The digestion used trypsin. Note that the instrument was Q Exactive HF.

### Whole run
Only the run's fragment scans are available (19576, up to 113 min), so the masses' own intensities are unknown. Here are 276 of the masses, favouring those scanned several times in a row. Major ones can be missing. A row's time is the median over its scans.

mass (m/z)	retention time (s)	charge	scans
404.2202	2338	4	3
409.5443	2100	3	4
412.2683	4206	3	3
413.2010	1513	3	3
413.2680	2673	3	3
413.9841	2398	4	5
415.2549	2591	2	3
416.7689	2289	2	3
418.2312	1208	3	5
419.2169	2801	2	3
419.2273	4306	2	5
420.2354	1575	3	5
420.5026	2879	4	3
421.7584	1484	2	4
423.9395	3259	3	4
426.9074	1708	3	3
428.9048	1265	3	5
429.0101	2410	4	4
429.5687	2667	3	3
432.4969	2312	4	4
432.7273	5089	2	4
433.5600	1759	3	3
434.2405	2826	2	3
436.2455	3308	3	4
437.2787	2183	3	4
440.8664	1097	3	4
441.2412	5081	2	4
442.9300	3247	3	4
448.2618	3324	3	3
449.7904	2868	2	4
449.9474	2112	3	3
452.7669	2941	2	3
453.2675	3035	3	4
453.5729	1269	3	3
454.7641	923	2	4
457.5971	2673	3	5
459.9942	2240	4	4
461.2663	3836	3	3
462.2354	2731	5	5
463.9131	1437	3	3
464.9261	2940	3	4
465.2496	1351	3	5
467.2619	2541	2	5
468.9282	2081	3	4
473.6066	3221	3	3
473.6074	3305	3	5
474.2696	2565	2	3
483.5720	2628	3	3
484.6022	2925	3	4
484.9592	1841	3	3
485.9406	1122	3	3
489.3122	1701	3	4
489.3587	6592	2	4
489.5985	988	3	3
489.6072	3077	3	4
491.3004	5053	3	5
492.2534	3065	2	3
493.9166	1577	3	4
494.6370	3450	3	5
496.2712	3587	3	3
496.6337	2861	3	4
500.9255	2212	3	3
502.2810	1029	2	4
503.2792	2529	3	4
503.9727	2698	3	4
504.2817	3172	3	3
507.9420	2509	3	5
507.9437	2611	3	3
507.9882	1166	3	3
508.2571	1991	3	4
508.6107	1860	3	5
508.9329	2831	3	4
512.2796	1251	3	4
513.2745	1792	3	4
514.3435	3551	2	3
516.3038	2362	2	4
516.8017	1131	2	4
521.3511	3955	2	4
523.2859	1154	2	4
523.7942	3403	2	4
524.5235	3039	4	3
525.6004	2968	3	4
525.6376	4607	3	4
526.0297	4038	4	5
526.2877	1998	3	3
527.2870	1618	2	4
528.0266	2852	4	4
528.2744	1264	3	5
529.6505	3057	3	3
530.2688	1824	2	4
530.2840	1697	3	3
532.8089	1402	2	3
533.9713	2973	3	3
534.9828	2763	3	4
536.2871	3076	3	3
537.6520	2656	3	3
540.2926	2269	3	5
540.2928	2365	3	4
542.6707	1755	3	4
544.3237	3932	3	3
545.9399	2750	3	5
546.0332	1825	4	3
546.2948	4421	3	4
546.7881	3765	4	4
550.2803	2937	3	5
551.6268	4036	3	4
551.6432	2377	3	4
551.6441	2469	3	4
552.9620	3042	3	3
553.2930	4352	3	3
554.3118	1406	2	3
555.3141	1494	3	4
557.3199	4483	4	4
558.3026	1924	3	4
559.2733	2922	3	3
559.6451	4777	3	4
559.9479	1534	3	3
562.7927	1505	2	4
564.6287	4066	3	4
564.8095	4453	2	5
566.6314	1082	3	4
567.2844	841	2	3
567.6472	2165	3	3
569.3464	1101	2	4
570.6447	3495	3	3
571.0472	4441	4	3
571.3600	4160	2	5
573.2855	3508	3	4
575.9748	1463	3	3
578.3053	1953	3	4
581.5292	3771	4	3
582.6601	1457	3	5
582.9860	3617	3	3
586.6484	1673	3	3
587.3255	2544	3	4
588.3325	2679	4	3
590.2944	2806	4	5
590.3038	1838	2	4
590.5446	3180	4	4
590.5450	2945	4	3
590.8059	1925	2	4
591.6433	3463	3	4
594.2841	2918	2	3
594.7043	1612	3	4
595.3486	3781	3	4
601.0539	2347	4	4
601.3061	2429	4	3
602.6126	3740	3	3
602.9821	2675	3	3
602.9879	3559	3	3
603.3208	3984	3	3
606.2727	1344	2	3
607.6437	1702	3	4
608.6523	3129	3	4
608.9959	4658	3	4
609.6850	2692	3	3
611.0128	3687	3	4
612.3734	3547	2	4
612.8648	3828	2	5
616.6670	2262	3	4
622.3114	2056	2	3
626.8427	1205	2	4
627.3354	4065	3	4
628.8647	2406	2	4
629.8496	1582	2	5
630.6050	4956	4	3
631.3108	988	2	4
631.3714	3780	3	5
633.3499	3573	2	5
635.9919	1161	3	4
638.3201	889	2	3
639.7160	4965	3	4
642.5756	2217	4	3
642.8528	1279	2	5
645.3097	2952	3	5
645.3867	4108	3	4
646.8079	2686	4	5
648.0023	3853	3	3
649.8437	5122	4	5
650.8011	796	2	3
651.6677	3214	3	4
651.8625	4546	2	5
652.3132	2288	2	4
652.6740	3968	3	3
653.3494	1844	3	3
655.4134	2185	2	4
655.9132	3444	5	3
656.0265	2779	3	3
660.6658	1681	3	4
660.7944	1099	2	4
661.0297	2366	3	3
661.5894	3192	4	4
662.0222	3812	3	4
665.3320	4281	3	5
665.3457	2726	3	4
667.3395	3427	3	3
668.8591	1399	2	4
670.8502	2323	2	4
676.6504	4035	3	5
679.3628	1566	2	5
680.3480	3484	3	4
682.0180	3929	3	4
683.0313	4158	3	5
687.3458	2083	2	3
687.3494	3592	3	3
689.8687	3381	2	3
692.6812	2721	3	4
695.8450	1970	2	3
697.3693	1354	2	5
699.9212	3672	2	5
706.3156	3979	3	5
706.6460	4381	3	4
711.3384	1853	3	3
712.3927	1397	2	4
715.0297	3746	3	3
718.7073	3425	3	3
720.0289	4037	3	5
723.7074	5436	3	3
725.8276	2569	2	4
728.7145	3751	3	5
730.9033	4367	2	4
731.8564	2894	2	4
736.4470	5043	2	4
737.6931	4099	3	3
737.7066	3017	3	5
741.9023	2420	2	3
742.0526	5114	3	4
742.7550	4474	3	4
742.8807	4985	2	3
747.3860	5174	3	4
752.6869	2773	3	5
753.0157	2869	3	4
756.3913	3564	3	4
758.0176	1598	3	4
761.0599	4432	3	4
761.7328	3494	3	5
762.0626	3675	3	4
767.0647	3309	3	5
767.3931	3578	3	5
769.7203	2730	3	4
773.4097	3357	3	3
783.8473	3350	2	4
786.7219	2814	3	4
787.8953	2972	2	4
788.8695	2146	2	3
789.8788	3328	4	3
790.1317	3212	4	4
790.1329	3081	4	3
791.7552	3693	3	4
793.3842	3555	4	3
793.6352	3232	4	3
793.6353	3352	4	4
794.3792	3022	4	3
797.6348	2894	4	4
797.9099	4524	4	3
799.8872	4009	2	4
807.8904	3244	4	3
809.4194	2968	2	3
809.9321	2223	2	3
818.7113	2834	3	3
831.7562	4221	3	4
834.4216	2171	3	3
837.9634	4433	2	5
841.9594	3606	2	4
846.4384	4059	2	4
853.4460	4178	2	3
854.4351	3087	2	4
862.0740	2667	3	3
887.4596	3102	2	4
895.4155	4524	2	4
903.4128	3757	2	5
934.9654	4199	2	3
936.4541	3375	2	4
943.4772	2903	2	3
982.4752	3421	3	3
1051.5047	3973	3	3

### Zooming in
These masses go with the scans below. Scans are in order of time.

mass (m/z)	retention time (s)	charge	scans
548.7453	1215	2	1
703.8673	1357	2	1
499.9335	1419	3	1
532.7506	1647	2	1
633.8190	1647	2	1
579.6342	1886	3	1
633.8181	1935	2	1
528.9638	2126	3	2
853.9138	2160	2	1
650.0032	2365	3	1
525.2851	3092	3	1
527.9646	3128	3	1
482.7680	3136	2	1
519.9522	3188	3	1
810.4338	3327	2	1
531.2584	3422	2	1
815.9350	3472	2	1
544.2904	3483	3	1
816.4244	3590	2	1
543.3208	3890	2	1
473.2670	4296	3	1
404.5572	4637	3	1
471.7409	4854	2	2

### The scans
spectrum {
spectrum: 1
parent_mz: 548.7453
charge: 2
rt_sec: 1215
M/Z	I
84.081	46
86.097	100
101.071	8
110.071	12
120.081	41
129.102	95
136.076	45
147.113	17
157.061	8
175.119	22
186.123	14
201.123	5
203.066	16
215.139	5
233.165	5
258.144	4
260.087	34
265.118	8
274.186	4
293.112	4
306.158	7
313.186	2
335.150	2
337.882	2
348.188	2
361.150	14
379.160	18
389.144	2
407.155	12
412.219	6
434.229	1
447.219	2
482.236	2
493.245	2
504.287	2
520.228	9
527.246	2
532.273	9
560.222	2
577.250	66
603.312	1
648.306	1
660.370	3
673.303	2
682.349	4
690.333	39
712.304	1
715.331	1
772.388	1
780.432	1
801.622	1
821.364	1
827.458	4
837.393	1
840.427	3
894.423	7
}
Assigned peaks: y1+ +R at 175.119; y2+ +C[+57.0215] at 335.150; y4+ +GQ at 520.228; y6+ +IG at 690.333; y8+ +GF at 894.423; b2+ +SD at 203.066; b3+ +G at 260.087; b4+ +F at 407.155; y5-NH3+ at 560.222; y6-NH3+ at 673.303; b4-H2O+ at 389.144; a4+ at 379.160; immonium L/I at 86.097; immonium Q at 101.071; immonium F at 120.081
Hits: {"SDGFIGGQC[+57.0215]R": 0.99}

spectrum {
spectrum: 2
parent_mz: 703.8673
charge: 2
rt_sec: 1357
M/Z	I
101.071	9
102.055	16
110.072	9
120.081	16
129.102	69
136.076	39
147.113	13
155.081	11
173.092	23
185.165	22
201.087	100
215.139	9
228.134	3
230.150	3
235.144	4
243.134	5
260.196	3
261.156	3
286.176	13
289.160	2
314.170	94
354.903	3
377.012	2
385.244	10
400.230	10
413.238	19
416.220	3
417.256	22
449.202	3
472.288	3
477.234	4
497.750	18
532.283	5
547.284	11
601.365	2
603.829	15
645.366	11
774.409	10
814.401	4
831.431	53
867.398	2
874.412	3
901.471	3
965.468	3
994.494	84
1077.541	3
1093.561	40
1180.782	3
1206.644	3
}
Assigned peaks: y1+ +K at 147.113; y2+ +N at 261.156; y3+ +R at 417.256; y4+ +D at 532.283; y5+ +I at 645.366; y6+ +E at 774.409; y7+ +G at 831.431; y7++ at 416.220; y8+ +Y at 994.494; y8++ at 497.750; y9+ +V at 1093.561; y9++ at 547.284; y10+ +I at 1206.644; y10++ at 603.829; b2+ +AE at 201.087; b3+ +I at 314.170; b4+ +V at 413.238; y1-H2O+ at 129.102; y3-NH3+ at 400.230; y7-NH3+ at 814.401; a2+ at 173.092; a3+ at 286.176; a4+ at 385.244; int EI-CO at 215.139; int EI at 243.134; int VYGE at 449.202; immonium E at 102.055; immonium Y at 136.076
Hits: {"AEIVYGEIDRNK": 0.99}

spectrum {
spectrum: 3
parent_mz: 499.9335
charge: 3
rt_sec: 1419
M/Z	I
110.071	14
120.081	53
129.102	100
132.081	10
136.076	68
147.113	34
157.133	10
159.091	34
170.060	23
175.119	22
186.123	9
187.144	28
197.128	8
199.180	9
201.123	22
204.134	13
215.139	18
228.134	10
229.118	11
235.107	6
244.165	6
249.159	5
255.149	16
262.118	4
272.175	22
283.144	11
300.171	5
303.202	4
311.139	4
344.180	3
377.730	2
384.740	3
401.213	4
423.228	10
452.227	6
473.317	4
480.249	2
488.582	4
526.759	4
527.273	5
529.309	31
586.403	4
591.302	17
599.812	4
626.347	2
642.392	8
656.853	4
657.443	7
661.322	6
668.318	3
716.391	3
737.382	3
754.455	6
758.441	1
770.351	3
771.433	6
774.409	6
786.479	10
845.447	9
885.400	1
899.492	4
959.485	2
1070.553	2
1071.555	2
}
Assigned peaks: y1+ +K at 147.113; y4+ +PRE at 529.309; y5+ +L at 642.392; y6+ +E at 771.433; y7+ +Q at 899.492; y9+ +GN at 1070.553; y10++ +Q at 599.812; b2+ +WL at 300.171; y1-H2O+ at 129.102; y9-NH3++ at 527.273; y10-NH3++ at 591.302; a2+ at 272.175; immonium W at 159.091; y9+ isotope at 1071.555
Hits: {"WLQGNQELPREK": 0.99}

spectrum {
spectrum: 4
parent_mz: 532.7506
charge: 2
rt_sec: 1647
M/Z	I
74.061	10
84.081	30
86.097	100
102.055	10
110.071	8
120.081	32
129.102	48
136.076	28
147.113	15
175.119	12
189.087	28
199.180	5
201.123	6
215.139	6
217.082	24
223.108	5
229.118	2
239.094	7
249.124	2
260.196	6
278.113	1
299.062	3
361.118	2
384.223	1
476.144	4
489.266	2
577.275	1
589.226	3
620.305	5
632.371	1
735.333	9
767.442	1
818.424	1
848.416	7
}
Assigned peaks: y1+ +K at 147.113; y2+ +I at 260.196; y4+ +ND at 489.266; y5+ +M at 620.305; y6+ +D at 735.333; y7+ +I at 848.416; b2+ +SE at 217.082; y1-H2O+ at 129.102; a2+ at 189.087; int ID-CO at 201.123; int ID at 229.118; int DMN at 361.118; int DMND at 476.144; immonium K-NH3 at 84.081; immonium L/I at 86.097; immonium E at 102.055
Hits: {"SEIDMNDIK": 0.95}

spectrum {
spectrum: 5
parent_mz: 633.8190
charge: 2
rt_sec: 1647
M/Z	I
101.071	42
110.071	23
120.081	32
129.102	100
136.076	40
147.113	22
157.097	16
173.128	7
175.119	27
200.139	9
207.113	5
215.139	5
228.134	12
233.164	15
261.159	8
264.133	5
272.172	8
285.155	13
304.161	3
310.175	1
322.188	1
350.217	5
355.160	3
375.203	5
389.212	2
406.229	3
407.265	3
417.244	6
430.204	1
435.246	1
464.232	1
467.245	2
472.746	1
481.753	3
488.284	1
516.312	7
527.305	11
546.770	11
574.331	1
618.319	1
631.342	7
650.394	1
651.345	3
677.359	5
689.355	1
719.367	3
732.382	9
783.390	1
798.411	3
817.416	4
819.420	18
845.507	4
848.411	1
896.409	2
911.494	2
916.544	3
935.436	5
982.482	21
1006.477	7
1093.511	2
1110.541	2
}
Assigned peaks: y1+ +R at 175.119; y2+ +E at 304.161; y3+ +I at 417.244; y4+ +V at 516.312; y5+ +D at 631.342; y6+ +T at 732.382; y7+ +S at 819.420; y8+ +Y at 982.482; y9+ +Q at 1110.541; b2+ +GV at 157.097; b3+ +Q at 285.155; y9-NH3+ at 1093.511; y9-H2O++ at 546.770; b4-H2O+ at 430.204; a2+ at 129.102; int VQ-CO at 200.139; int VQ at 228.134; immonium Q at 101.071; immonium Y at 136.076
Hits: {"GVQYSTDVIER": 0.99}

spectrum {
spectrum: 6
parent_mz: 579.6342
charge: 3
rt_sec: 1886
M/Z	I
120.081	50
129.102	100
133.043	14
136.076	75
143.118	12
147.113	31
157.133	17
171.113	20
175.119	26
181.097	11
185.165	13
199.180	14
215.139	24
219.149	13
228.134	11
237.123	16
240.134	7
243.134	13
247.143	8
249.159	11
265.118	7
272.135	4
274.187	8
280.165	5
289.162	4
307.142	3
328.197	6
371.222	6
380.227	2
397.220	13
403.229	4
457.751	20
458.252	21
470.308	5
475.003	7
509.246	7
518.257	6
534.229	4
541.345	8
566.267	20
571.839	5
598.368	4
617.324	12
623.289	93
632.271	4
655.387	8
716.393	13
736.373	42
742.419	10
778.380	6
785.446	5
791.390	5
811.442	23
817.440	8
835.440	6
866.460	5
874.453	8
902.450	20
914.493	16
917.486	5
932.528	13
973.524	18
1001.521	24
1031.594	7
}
Assigned peaks: y1+ +R at 175.119; y3+ +GG at 289.162; y5+ +GY at 509.246; y6+ +G at 566.267; y7+ +G at 623.289; y8+ +I at 736.373; y9+ +V at 835.440; b4+ at 470.308; b5+ +A at 541.345; b6+ +G at 598.368; b7+ +G at 655.387; b7++ at 328.197; b8+ +S at 742.419; b9+ +C[+57.0215] at 902.450; b10+ +V at 1001.521; y3-NH3+ at 272.135; a9+ at 874.453; a10+ at 973.524; int IGG at 228.134; immonium C(cam) at 133.043; immonium Y at 136.076
Hits: {"RISIAGGSC[+57.0215]VIGGGYGGR": 0.99}

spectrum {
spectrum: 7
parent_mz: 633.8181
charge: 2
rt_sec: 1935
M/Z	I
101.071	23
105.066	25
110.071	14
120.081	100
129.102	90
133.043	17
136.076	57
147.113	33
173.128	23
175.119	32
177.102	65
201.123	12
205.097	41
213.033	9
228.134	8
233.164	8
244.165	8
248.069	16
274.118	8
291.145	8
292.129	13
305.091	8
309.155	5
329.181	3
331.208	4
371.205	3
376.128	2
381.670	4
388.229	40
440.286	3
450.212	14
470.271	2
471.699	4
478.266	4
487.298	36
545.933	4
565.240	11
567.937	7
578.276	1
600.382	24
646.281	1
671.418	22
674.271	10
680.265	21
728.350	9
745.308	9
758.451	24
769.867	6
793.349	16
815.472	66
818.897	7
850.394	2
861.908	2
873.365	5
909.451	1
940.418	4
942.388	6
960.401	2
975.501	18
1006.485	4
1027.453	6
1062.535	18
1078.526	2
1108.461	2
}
Assigned peaks: y1+ +R at 175.119; y3+ +GV at 331.208; y4+ +G at 388.229; y5+ +V at 487.298; y6+ +I at 600.382; y7+ +A at 671.418; y8+ +S at 758.451; y9+ +G at 815.472; y10+ +C[+57.0215] at 975.501; y11+ +S at 1062.535; b2+ +GF at 205.097; b3+ +S at 292.129; y4-NH3+ at 371.205; y5-NH3+ at 470.271; b3-H2O+ at 274.118; a2+ at 177.102; int SC[+57.0215] at 248.069; int SC[+57.0215]G at 305.091; int GSAI at 329.181; int C[+57.0215]GSA at 376.128; immonium F at 120.081; immonium C(cam) at 133.043
Hits: {"GFSC[+57.0215]GSAIVGGVR": 0.99}

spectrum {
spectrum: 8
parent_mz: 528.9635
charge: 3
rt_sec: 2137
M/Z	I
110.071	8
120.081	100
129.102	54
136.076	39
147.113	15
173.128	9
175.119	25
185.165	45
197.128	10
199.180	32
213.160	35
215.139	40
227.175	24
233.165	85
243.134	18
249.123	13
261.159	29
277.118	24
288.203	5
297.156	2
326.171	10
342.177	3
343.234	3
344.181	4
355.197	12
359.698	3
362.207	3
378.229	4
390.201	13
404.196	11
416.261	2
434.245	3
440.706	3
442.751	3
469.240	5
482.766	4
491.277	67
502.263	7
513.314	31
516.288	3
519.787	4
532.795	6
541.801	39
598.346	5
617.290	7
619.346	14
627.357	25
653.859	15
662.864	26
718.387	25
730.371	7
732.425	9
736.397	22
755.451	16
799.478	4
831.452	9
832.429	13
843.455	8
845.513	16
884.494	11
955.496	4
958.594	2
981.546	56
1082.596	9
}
Assigned peaks: y1+ +R at 175.119; y2+ +L at 288.203; y3+ +Q at 416.261; y4+ +P at 513.314; y5+ +N at 627.357; y6+ +K at 755.451; y6++ at 378.229; y7+ +E at 884.494; y7++ at 442.751; y8+ +P at 981.546; y8++ at 491.277; y9+ +T at 1082.596; y9++ at 541.801; y10++ +I at 598.346; y11++ +E at 662.864; y12++ +F at 736.397; b2+ +LF at 261.159; b3+ +E at 390.201; y8-NH3++ at 482.766; y9-H2O++ at 532.795; y11-H2O++ at 653.859; a2+ at 233.165; a3+ at 362.207; int IT-H2O at 197.128; int IT at 215.139; int EI at 243.134; int FE-CO at 249.123; int FE at 277.118; int EIT-H2O at 326.171; int EIT at 344.181; int PEK at 355.197; int PEKN at 469.240; immonium F at 120.081
Hits: {"LFEITPEKNPQLR": 0.99}

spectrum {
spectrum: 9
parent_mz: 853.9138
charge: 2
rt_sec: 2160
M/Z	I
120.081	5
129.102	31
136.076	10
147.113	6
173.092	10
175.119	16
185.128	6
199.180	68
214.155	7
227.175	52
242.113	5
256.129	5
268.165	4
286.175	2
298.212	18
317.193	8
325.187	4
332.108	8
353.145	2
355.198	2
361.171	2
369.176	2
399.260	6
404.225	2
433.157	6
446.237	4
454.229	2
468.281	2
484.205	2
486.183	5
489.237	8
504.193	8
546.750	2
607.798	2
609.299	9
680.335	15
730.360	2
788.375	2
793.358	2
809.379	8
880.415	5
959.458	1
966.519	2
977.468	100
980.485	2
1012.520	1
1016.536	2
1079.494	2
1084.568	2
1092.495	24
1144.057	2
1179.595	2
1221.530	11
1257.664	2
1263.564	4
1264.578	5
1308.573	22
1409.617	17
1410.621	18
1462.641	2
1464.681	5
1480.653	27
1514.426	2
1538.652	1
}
Assigned peaks: y1+ +R at 175.119; y3+ +AA at 317.193; y4+ +E at 446.237; y5+ +Y at 609.299; y6+ +A at 680.335; y7+ +E at 809.379; y8+ +A at 880.415; y9+ +P at 977.468; y9++ at 489.237; y10+ +D at 1092.495; y10++ at 546.750; y11+ +E at 1221.530; b7+ at 730.360; y9-H2O+ at 959.458; b5-H2O+ at 468.281; int IAT-H2O at 268.165; int IAT at 286.175; int PAEA at 369.176; immonium Y at 136.076
Hits: {"VIATTEDPAEAYEAAR": 0.99}

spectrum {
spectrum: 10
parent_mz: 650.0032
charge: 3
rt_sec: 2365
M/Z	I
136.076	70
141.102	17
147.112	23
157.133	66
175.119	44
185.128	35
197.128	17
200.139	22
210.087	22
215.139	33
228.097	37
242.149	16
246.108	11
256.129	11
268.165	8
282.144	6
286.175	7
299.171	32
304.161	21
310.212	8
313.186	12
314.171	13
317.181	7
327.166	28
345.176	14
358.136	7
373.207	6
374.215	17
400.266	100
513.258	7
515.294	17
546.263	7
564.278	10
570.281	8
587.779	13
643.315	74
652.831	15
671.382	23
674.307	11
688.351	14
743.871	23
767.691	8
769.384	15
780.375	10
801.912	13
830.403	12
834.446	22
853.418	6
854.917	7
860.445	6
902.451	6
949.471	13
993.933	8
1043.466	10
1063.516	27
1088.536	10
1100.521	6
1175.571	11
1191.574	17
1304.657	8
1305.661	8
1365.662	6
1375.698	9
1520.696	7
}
Assigned peaks: y1+ +R at 175.119; y3+ +PK at 400.266; y4+ +D at 515.294; y6+ +GV at 671.382; y7+ +Y at 834.446; y8+ +D at 949.471; y9+ +N at 1063.516; y10+ +Q at 1191.574; y11+ +L at 1304.657; y11++ at 652.831; y12+ +A at 1375.698; y12++ at 688.351; y14++ +VQ at 801.912; b3+ +ASS at 246.108; b4+ +V at 345.176; y5-NH3++ at 299.171; y10-NH3++ at 587.779; y13-NH3++ at 743.871; b3-H2O+ at 228.097; b4-H2O+ at 327.166; a4+ at 317.181; int AL-CO at 157.133; int AL at 185.128; int LQ at 242.149; int SVV-H2O at 268.165; int SVV at 286.175; int QAL at 313.186; int QND at 358.136; int SSVV at 373.207; immonium Y at 136.076; y11+ isotope at 1305.661
Hits: {"ASSVVQALQNDYGVDPKR via the M+1 peak": 0.99}

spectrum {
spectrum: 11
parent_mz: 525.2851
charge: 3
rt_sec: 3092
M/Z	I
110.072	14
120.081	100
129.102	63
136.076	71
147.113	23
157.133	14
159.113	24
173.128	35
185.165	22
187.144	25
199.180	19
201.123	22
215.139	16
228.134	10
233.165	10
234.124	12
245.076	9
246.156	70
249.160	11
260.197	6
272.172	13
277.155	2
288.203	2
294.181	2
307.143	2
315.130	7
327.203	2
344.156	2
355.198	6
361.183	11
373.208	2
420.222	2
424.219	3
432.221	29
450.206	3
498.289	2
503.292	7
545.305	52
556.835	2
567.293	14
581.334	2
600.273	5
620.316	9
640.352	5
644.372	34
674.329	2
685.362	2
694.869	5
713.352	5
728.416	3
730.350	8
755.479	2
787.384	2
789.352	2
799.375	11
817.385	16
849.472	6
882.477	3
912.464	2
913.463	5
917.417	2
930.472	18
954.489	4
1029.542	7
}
Assigned peaks: y2+ +AR at 246.156; y3+ +D at 361.183; y4+ +A at 432.221; y5+ +I at 545.305; y6+ +V at 644.372; y12++ at 694.869; b4+ at 420.222; b5+ +F at 567.293; b6+ +Y at 730.350; b7+ +S at 817.385; b8+ +I at 930.472; b9+ +V at 1029.542; y3-NH3+ at 344.156; b7-H2O+ at 799.375; b8-H2O+ at 912.464; int SI-CO at 173.128; int SI at 201.123; immonium F at 120.081; immonium Y at 136.076
Hits: {"KGYAFYSIVIADAR": 0.99}

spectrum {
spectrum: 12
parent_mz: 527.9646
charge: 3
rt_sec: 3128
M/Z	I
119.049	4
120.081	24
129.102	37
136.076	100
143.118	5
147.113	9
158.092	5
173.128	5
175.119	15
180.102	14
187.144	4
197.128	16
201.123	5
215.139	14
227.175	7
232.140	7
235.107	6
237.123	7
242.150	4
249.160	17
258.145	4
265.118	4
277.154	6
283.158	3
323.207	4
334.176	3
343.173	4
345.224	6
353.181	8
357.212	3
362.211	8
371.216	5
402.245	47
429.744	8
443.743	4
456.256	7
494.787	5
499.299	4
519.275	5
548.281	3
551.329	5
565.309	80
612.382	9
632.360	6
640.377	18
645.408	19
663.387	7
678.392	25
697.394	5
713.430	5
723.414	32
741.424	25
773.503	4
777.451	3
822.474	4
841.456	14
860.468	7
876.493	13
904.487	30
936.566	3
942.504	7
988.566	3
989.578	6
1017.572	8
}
Assigned peaks: y1+ +R at 175.119; y2+ +G at 232.140; y3+ +I at 345.224; y4+ +G at 402.245; y5+ +Y at 565.309; y5++ at 283.158; y6+ +I at 678.392; y7+ +Y at 841.456; y8+ +T at 942.504; b3+ +RGE at 343.173; b4+ +I at 456.256; b6+ +AL at 640.377; b7+ +T at 741.424; b7++ at 371.216; b8+ +Y at 904.487; b9+ +I at 1017.572; y1-NH3+ at 158.092; y5-NH3+ at 548.281; b7-H2O+ at 723.414; b7-H2O++ at 362.211; b8-H2O++ at 443.743; a6+ at 612.382; a7+ at 713.430; a8+ at 876.493; a9+ at 989.578; int LT-CO at 187.144; int LT-H2O at 197.128; int LT at 215.139; int TY-CO at 237.123; int YI-CO at 249.160; int TY at 265.118; int YI at 277.154; int IYG at 334.176; immonium Y at 136.076
Hits: {"RGEIALTYIYGIGR": 0.99}

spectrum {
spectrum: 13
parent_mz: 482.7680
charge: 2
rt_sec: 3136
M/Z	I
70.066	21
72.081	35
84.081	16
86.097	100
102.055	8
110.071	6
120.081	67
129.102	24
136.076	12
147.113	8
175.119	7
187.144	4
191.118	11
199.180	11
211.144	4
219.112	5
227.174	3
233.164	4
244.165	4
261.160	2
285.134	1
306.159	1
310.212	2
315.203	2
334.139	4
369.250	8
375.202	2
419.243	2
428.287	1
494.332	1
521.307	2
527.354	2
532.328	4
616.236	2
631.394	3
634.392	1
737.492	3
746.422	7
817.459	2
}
Assigned peaks: y1+ +R at 175.119; y2+ +M at 306.159; y3+ +L at 419.243; y4+ +L at 532.328; y5+ +V at 631.394; y6+ +D at 746.422; y7+ +A at 817.459; b2+ +FA at 219.112; b3+ +D at 334.139; a2+ at 191.118; int LL-CO at 199.180; int LL at 227.174; immonium V at 72.081; immonium L/I at 86.097; immonium F at 120.081
Hits: {"FADVLLMR": 0.99}

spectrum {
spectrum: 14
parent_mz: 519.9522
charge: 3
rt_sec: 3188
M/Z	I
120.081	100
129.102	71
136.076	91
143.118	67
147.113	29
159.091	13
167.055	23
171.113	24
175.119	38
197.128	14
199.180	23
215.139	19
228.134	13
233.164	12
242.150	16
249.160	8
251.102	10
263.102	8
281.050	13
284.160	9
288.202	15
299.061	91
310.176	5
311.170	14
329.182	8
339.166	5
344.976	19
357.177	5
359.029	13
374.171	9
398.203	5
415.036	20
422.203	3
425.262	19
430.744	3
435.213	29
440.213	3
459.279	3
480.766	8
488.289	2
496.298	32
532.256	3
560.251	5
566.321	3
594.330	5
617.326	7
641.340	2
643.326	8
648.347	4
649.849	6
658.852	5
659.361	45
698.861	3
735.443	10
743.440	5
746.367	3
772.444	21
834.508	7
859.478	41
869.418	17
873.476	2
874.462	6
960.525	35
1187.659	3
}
Assigned peaks: y1+ +R at 175.119; y2+ +L at 288.202; y3+ +H at 425.262; y4+ +A at 496.298; y5+ +Y at 659.361; y6+ +L at 772.444; y7+ +S at 859.478; y8+ +T at 960.525; y8++ at 480.766; y11+ +GGL at 1187.659; y11++ at 594.330; y12++ +E at 658.852; b3+ +AGI at 242.150; y12-H2O++ at 649.849; int GGL at 228.134; int GGLT at 329.182; int GIEG at 357.177; immonium Y at 136.076
Hits: {"AGIEGGLTSLYAHLR": 0.99}

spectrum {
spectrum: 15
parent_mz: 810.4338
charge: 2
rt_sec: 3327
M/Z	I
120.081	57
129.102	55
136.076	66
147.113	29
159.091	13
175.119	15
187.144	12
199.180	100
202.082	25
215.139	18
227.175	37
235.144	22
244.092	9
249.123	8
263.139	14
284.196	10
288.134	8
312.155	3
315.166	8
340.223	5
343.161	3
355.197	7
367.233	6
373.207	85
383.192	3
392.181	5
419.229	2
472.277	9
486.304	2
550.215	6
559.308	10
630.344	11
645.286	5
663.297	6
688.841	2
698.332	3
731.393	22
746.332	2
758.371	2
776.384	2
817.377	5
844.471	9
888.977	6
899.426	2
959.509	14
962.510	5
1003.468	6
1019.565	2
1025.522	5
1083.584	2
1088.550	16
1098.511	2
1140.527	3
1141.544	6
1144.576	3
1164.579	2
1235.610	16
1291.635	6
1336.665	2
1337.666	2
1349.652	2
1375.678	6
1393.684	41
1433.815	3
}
Assigned peaks: y1+ +K at 147.113; y3+ +PE at 373.207; y4+ +V at 472.277; y5+ +S at 559.308; y6+ +A at 630.344; y7+ +T at 731.393; y8+ +I at 844.471; y9+ +D at 959.509; y10+ +E at 1088.550; y11+ +F at 1235.610; y12+ +T at 1336.665; y13+ +G at 1393.684; b2+ +II at 227.175; b3+ +G at 284.196; b7+ at 776.384; y1-H2O+ at 129.102; y3-H2O+ at 355.197; y13-H2O+ at 1375.678; y13-NH3++ at 688.841; b4-H2O+ at 367.233; b7-H2O+ at 758.371; a2+ at 199.180; int IT-CO at 187.144; int IT at 215.139; int TF at 249.123; int IGTF at 419.229; immonium F at 120.081; y12+ isotope at 1337.666
Hits: {"IIGTFEDITASVPEK": 0.99}

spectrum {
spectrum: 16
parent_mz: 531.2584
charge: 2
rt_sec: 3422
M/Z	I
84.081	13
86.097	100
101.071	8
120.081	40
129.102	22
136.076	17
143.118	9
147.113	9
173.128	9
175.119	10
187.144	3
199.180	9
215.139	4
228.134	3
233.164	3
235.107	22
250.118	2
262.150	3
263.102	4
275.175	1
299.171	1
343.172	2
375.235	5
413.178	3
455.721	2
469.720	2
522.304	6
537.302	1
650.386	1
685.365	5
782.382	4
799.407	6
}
Assigned peaks: no assignments
Hits: unidentified

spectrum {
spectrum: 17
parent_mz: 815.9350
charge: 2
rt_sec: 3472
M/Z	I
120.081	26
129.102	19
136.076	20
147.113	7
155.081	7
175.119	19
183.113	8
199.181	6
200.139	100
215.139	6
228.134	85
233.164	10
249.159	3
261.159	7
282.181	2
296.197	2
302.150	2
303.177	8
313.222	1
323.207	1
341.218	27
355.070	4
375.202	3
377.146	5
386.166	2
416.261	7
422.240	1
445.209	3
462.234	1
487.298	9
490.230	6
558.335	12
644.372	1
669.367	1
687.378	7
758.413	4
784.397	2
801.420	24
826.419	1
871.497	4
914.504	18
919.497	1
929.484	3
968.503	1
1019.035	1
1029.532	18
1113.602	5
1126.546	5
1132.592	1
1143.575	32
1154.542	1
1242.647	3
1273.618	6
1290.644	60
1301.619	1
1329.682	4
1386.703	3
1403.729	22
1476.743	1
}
Assigned peaks: y1+ +R at 175.119; y2+ +Q at 303.177; y3+ +L at 416.261; y4+ +A at 487.298; y5+ +A at 558.335; y6+ +E at 687.378; y7+ +N at 801.420; y8+ +I at 914.504; y9+ +D at 1029.532; y10+ +N at 1143.575; y11+ +F at 1290.644; y12+ +I at 1403.729; b2+ +NI at 228.134; b3+ +I at 341.218; y6-H2O+ at 669.367; y7-NH3+ at 784.397; y11-NH3+ at 1273.618; y12-NH3+ at 1386.703; b3-H2O+ at 323.207; b10-H2O+ at 1126.546; a2+ at 200.139; a3+ at 313.222; int IF-CO at 233.164; int IF at 261.159; int IFN at 375.202; int FND at 377.146; int NEAA at 386.166; int IFND at 490.230; immonium F at 120.081
Hits: {"NIIFNDINEAALQR": 0.99}

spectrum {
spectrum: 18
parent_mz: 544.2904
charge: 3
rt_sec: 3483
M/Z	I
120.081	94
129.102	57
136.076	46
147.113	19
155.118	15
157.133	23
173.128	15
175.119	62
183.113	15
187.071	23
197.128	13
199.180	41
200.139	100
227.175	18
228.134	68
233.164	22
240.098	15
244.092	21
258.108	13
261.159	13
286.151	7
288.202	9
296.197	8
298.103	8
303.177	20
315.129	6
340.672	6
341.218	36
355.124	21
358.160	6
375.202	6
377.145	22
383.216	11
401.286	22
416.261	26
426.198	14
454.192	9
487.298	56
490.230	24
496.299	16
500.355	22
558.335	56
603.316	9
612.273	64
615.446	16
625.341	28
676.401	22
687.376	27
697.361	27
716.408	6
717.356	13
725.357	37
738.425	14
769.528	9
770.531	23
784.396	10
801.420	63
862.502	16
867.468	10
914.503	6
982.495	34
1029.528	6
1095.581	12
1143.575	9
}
The same neutral mass as scan 17, in a different charge state and at about the same time. The peaks in common include that scan's y3+, y4+, y5+, y6+, y7+, y8+, y9+ and y10+.
Assigned peaks: y1+ +R at 175.119; y2+ +Q at 303.177; y3+ +L at 416.261; y4+ +A at 487.298; y5+ +A at 558.335; y6+ +E at 687.376; y7+ +N at 801.420; y8+ +I at 914.503; y9+ +D at 1029.528; y10+ +N at 1143.575; b2+ +NI at 228.134; b3+ +I at 341.218; b6+ +FND at 717.356; y2-NH3+ at 286.151; y7-NH3+ at 784.396; a2+ at 200.139; int II-CO at 199.180; int II at 227.175; int IF-CO at 233.164; int NE at 244.092; int IF at 261.159; int NEA at 315.129; int IFN at 375.202; int FND at 377.145; int IFND at 490.230; immonium F at 120.081
Hits: {"NIIFNDINEAALQR": 0.99}

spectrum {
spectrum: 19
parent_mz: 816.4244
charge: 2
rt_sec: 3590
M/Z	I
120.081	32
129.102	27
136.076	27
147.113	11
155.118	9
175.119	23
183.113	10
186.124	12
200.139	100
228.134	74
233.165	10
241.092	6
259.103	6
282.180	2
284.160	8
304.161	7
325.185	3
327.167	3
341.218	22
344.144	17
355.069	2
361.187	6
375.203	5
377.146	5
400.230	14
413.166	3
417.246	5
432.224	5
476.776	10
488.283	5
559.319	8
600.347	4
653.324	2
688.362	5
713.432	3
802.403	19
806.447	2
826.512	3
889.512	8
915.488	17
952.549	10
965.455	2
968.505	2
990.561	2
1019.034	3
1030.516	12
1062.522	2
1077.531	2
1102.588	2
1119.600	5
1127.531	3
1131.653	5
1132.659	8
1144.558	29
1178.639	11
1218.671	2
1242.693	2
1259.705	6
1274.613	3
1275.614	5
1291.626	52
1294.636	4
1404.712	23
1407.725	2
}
Against scan 17, the neutral mass is about 0.98 Da heavier. Shared peaks include that scan's b2+, b3+ and y1+. Shifted by that mass: scan 17's y2+ to 304.161, y3+ to 417.246, y5+ to 559.319, y6+ to 688.362, y7+ to 802.403.
Assigned peaks: y1+ +R at 175.119; y2+ +Q[+0.9840] at 304.161; y3+ +L at 417.246; y5+ +AA at 559.319; y6+ +E at 688.362; y7+ +N at 802.403; y8+ +I at 915.488; y9+ +D at 1030.516; y11+ +FN at 1291.626; y12+ +I at 1404.712; b2+ +NI at 228.134; b3+ +I at 341.218; b4+ +F at 488.283; b10+ at 1144.558; b10-NH3+ at 1127.531; a2+ at 200.139; int IFN at 375.203; int FND at 377.146; immonium F at 120.081
Hits: {"NIIFNDINEAALQ[+0.9840]R": 0.99}

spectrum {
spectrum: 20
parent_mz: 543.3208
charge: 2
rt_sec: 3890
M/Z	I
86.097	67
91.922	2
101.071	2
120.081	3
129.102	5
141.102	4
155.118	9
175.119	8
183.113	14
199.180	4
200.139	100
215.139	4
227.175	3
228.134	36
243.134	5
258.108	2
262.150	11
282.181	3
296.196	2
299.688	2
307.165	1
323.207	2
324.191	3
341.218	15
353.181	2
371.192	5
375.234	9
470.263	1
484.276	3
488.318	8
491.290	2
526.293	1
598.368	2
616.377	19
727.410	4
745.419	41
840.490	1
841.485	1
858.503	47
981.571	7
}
Assigned peaks: y1+ +R at 175.119; y2+ +S at 262.150; y3+ +I at 375.234; y4+ +L at 488.318; y5+ +Q at 616.377; y6+ +E at 745.419; y7+ +L at 858.503; b2+ +NL at 228.134; b3+ +L at 341.218; b4+ +E at 470.263; y5-H2O+ at 598.368; y5-H2O++ at 299.688; y6-H2O+ at 727.410; y7-H2O+ at 840.490; y7-NH3+ at 841.485; b3-H2O+ at 323.207; b3-NH3+ at 324.191; a2+ at 200.139; int LL-CO at 199.180; int LE-CO at 215.139; int LL at 227.175; int LE at 243.134; int EQ at 258.108; int LEQ-H2O at 353.181; int LEQ at 371.192; int LLEQ at 484.276; immonium L/I at 86.097; immonium Q at 101.071
Hits: {"NLLEQLISR": 0.99}

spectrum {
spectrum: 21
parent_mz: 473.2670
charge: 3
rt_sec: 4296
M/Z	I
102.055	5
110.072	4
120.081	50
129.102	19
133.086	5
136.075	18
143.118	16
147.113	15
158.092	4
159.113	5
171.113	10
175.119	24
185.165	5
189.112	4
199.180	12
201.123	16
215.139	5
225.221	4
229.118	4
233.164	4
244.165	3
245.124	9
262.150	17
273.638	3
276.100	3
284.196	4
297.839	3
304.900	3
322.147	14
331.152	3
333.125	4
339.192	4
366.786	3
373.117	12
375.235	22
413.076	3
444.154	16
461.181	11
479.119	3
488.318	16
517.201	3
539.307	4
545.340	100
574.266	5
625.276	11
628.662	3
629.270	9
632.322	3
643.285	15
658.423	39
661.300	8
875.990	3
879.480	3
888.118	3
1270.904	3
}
Assigned peaks: y1+ +R at 175.119; y2+ +S at 262.150; y3+ +L at 375.235; y4+ +L at 488.318; y5+ +G at 545.340; y6+ +L at 658.423; b2+ +QM[+15.9949] at 276.100; b4+ +NA at 461.181; b5+ +L at 574.266; b6+ +S at 661.300; y1-NH3+ at 158.092; y2-NH3+ at 245.124; b3-NH3+ at 373.117; b4-NH3+ at 444.154; b6-H2O+ at 643.285; int LG-CO at 143.118; int LG at 171.113; int LS at 201.123; int LGL at 284.196; int M[+15.9949]NA at 333.125
Hits: {"QM[+15.9949]NALSVLGLLSR": 0.99}

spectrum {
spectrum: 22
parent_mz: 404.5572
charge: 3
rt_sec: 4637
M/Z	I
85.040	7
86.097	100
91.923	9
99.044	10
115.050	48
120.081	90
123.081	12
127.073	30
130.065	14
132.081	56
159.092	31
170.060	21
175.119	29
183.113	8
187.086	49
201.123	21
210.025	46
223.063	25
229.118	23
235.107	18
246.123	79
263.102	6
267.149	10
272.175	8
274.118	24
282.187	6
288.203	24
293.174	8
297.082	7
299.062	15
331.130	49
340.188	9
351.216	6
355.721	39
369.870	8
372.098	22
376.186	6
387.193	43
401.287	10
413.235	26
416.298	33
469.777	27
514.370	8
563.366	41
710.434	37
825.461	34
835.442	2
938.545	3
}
Assigned peaks: y1+ +R at 175.119; y2+ +I at 288.203; y3+ +K at 416.298; y4+ +F at 563.366; y4++ at 282.187; y5+ +F at 710.434; y5++ at 355.721; y6+ +D at 825.461; y6++ at 413.235; y7+ +L at 938.545; y7++ at 469.777; b2+ +SW at 274.118; a2+ at 246.123; int LD-CO at 201.123; int LD at 229.118; int DF-CO at 235.107; int DF at 263.102; int LDF at 376.186; immonium L/I at 86.097; immonium F at 120.081; immonium W at 159.092
Hits: {"SWLDFFKIR": 0.99}

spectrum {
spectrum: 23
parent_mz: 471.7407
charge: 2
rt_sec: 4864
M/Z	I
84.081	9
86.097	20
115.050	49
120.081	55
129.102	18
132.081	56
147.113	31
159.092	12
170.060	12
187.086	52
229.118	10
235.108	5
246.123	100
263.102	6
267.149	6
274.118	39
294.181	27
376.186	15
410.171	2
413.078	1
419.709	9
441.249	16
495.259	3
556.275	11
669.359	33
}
Compared with scan 22, the neutral mass is about 269.18 Da lighter. Recurring here: scan 22's b2+. Moved by the same mass: that scan's y3+ to 147.113 (y1+ here), y4+ to 294.181 (y2+ here), y5+ to 441.249 (y3+ here), y6+ to 556.275 (y4+ here), y7+ to 669.359 (y5+ here).
Assigned peaks: y1+ +K at 147.113; y2+ +F at 294.181; y3+ +F at 441.249; y4+ +D at 556.275; y5+ +L at 669.359; b2+ +SW at 274.118; y1-H2O+ at 129.102; y6-NH3++ at 419.709; a2+ at 246.123; int LD at 229.118; int DF-CO at 235.108; int DF at 263.102; int LDF at 376.186; int DFF at 410.171; immonium K-NH3 at 84.081; immonium L/I at 86.097; immonium F at 120.081; immonium W at 159.092
Hits: {"SWLDFFK": 0.99}

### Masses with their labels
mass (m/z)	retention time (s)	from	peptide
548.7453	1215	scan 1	SDGFIGGQC[+57.0215]R
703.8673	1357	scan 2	AEIVYGEIDRNK
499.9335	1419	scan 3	WLQGNQELPREK
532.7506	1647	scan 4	SEIDMNDIK
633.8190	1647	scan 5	GVQYSTDVIER
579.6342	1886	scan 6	RISIAGGSC[+57.0215]VIGGGYGGR
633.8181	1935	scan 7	GFSC[+57.0215]GSAIVGGVR
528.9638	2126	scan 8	LFEITPEKNPQLR
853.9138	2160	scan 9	VIATTEDPAEAYEAAR
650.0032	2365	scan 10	ASSVVQALQNDYGVDPKR via the M+1 peak
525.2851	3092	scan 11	KGYAFYSIVIADAR
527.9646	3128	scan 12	RGEIALTYIYGIGR
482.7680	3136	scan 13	FADVLLMR
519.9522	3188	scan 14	AGIEGGLTSLYAHLR
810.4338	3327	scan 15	IIGTFEDITASVPEK
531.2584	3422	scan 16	not assigned
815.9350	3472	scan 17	NIIFNDINEAALQR
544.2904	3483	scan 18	NIIFNDINEAALQR
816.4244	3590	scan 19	NIIFNDINEAALQ[+0.9840]R
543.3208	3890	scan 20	NLLEQLISR
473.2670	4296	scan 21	QM[+15.9949]NALSVLGLLSR
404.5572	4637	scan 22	SWLDFFKIR
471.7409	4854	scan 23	SWLDFFK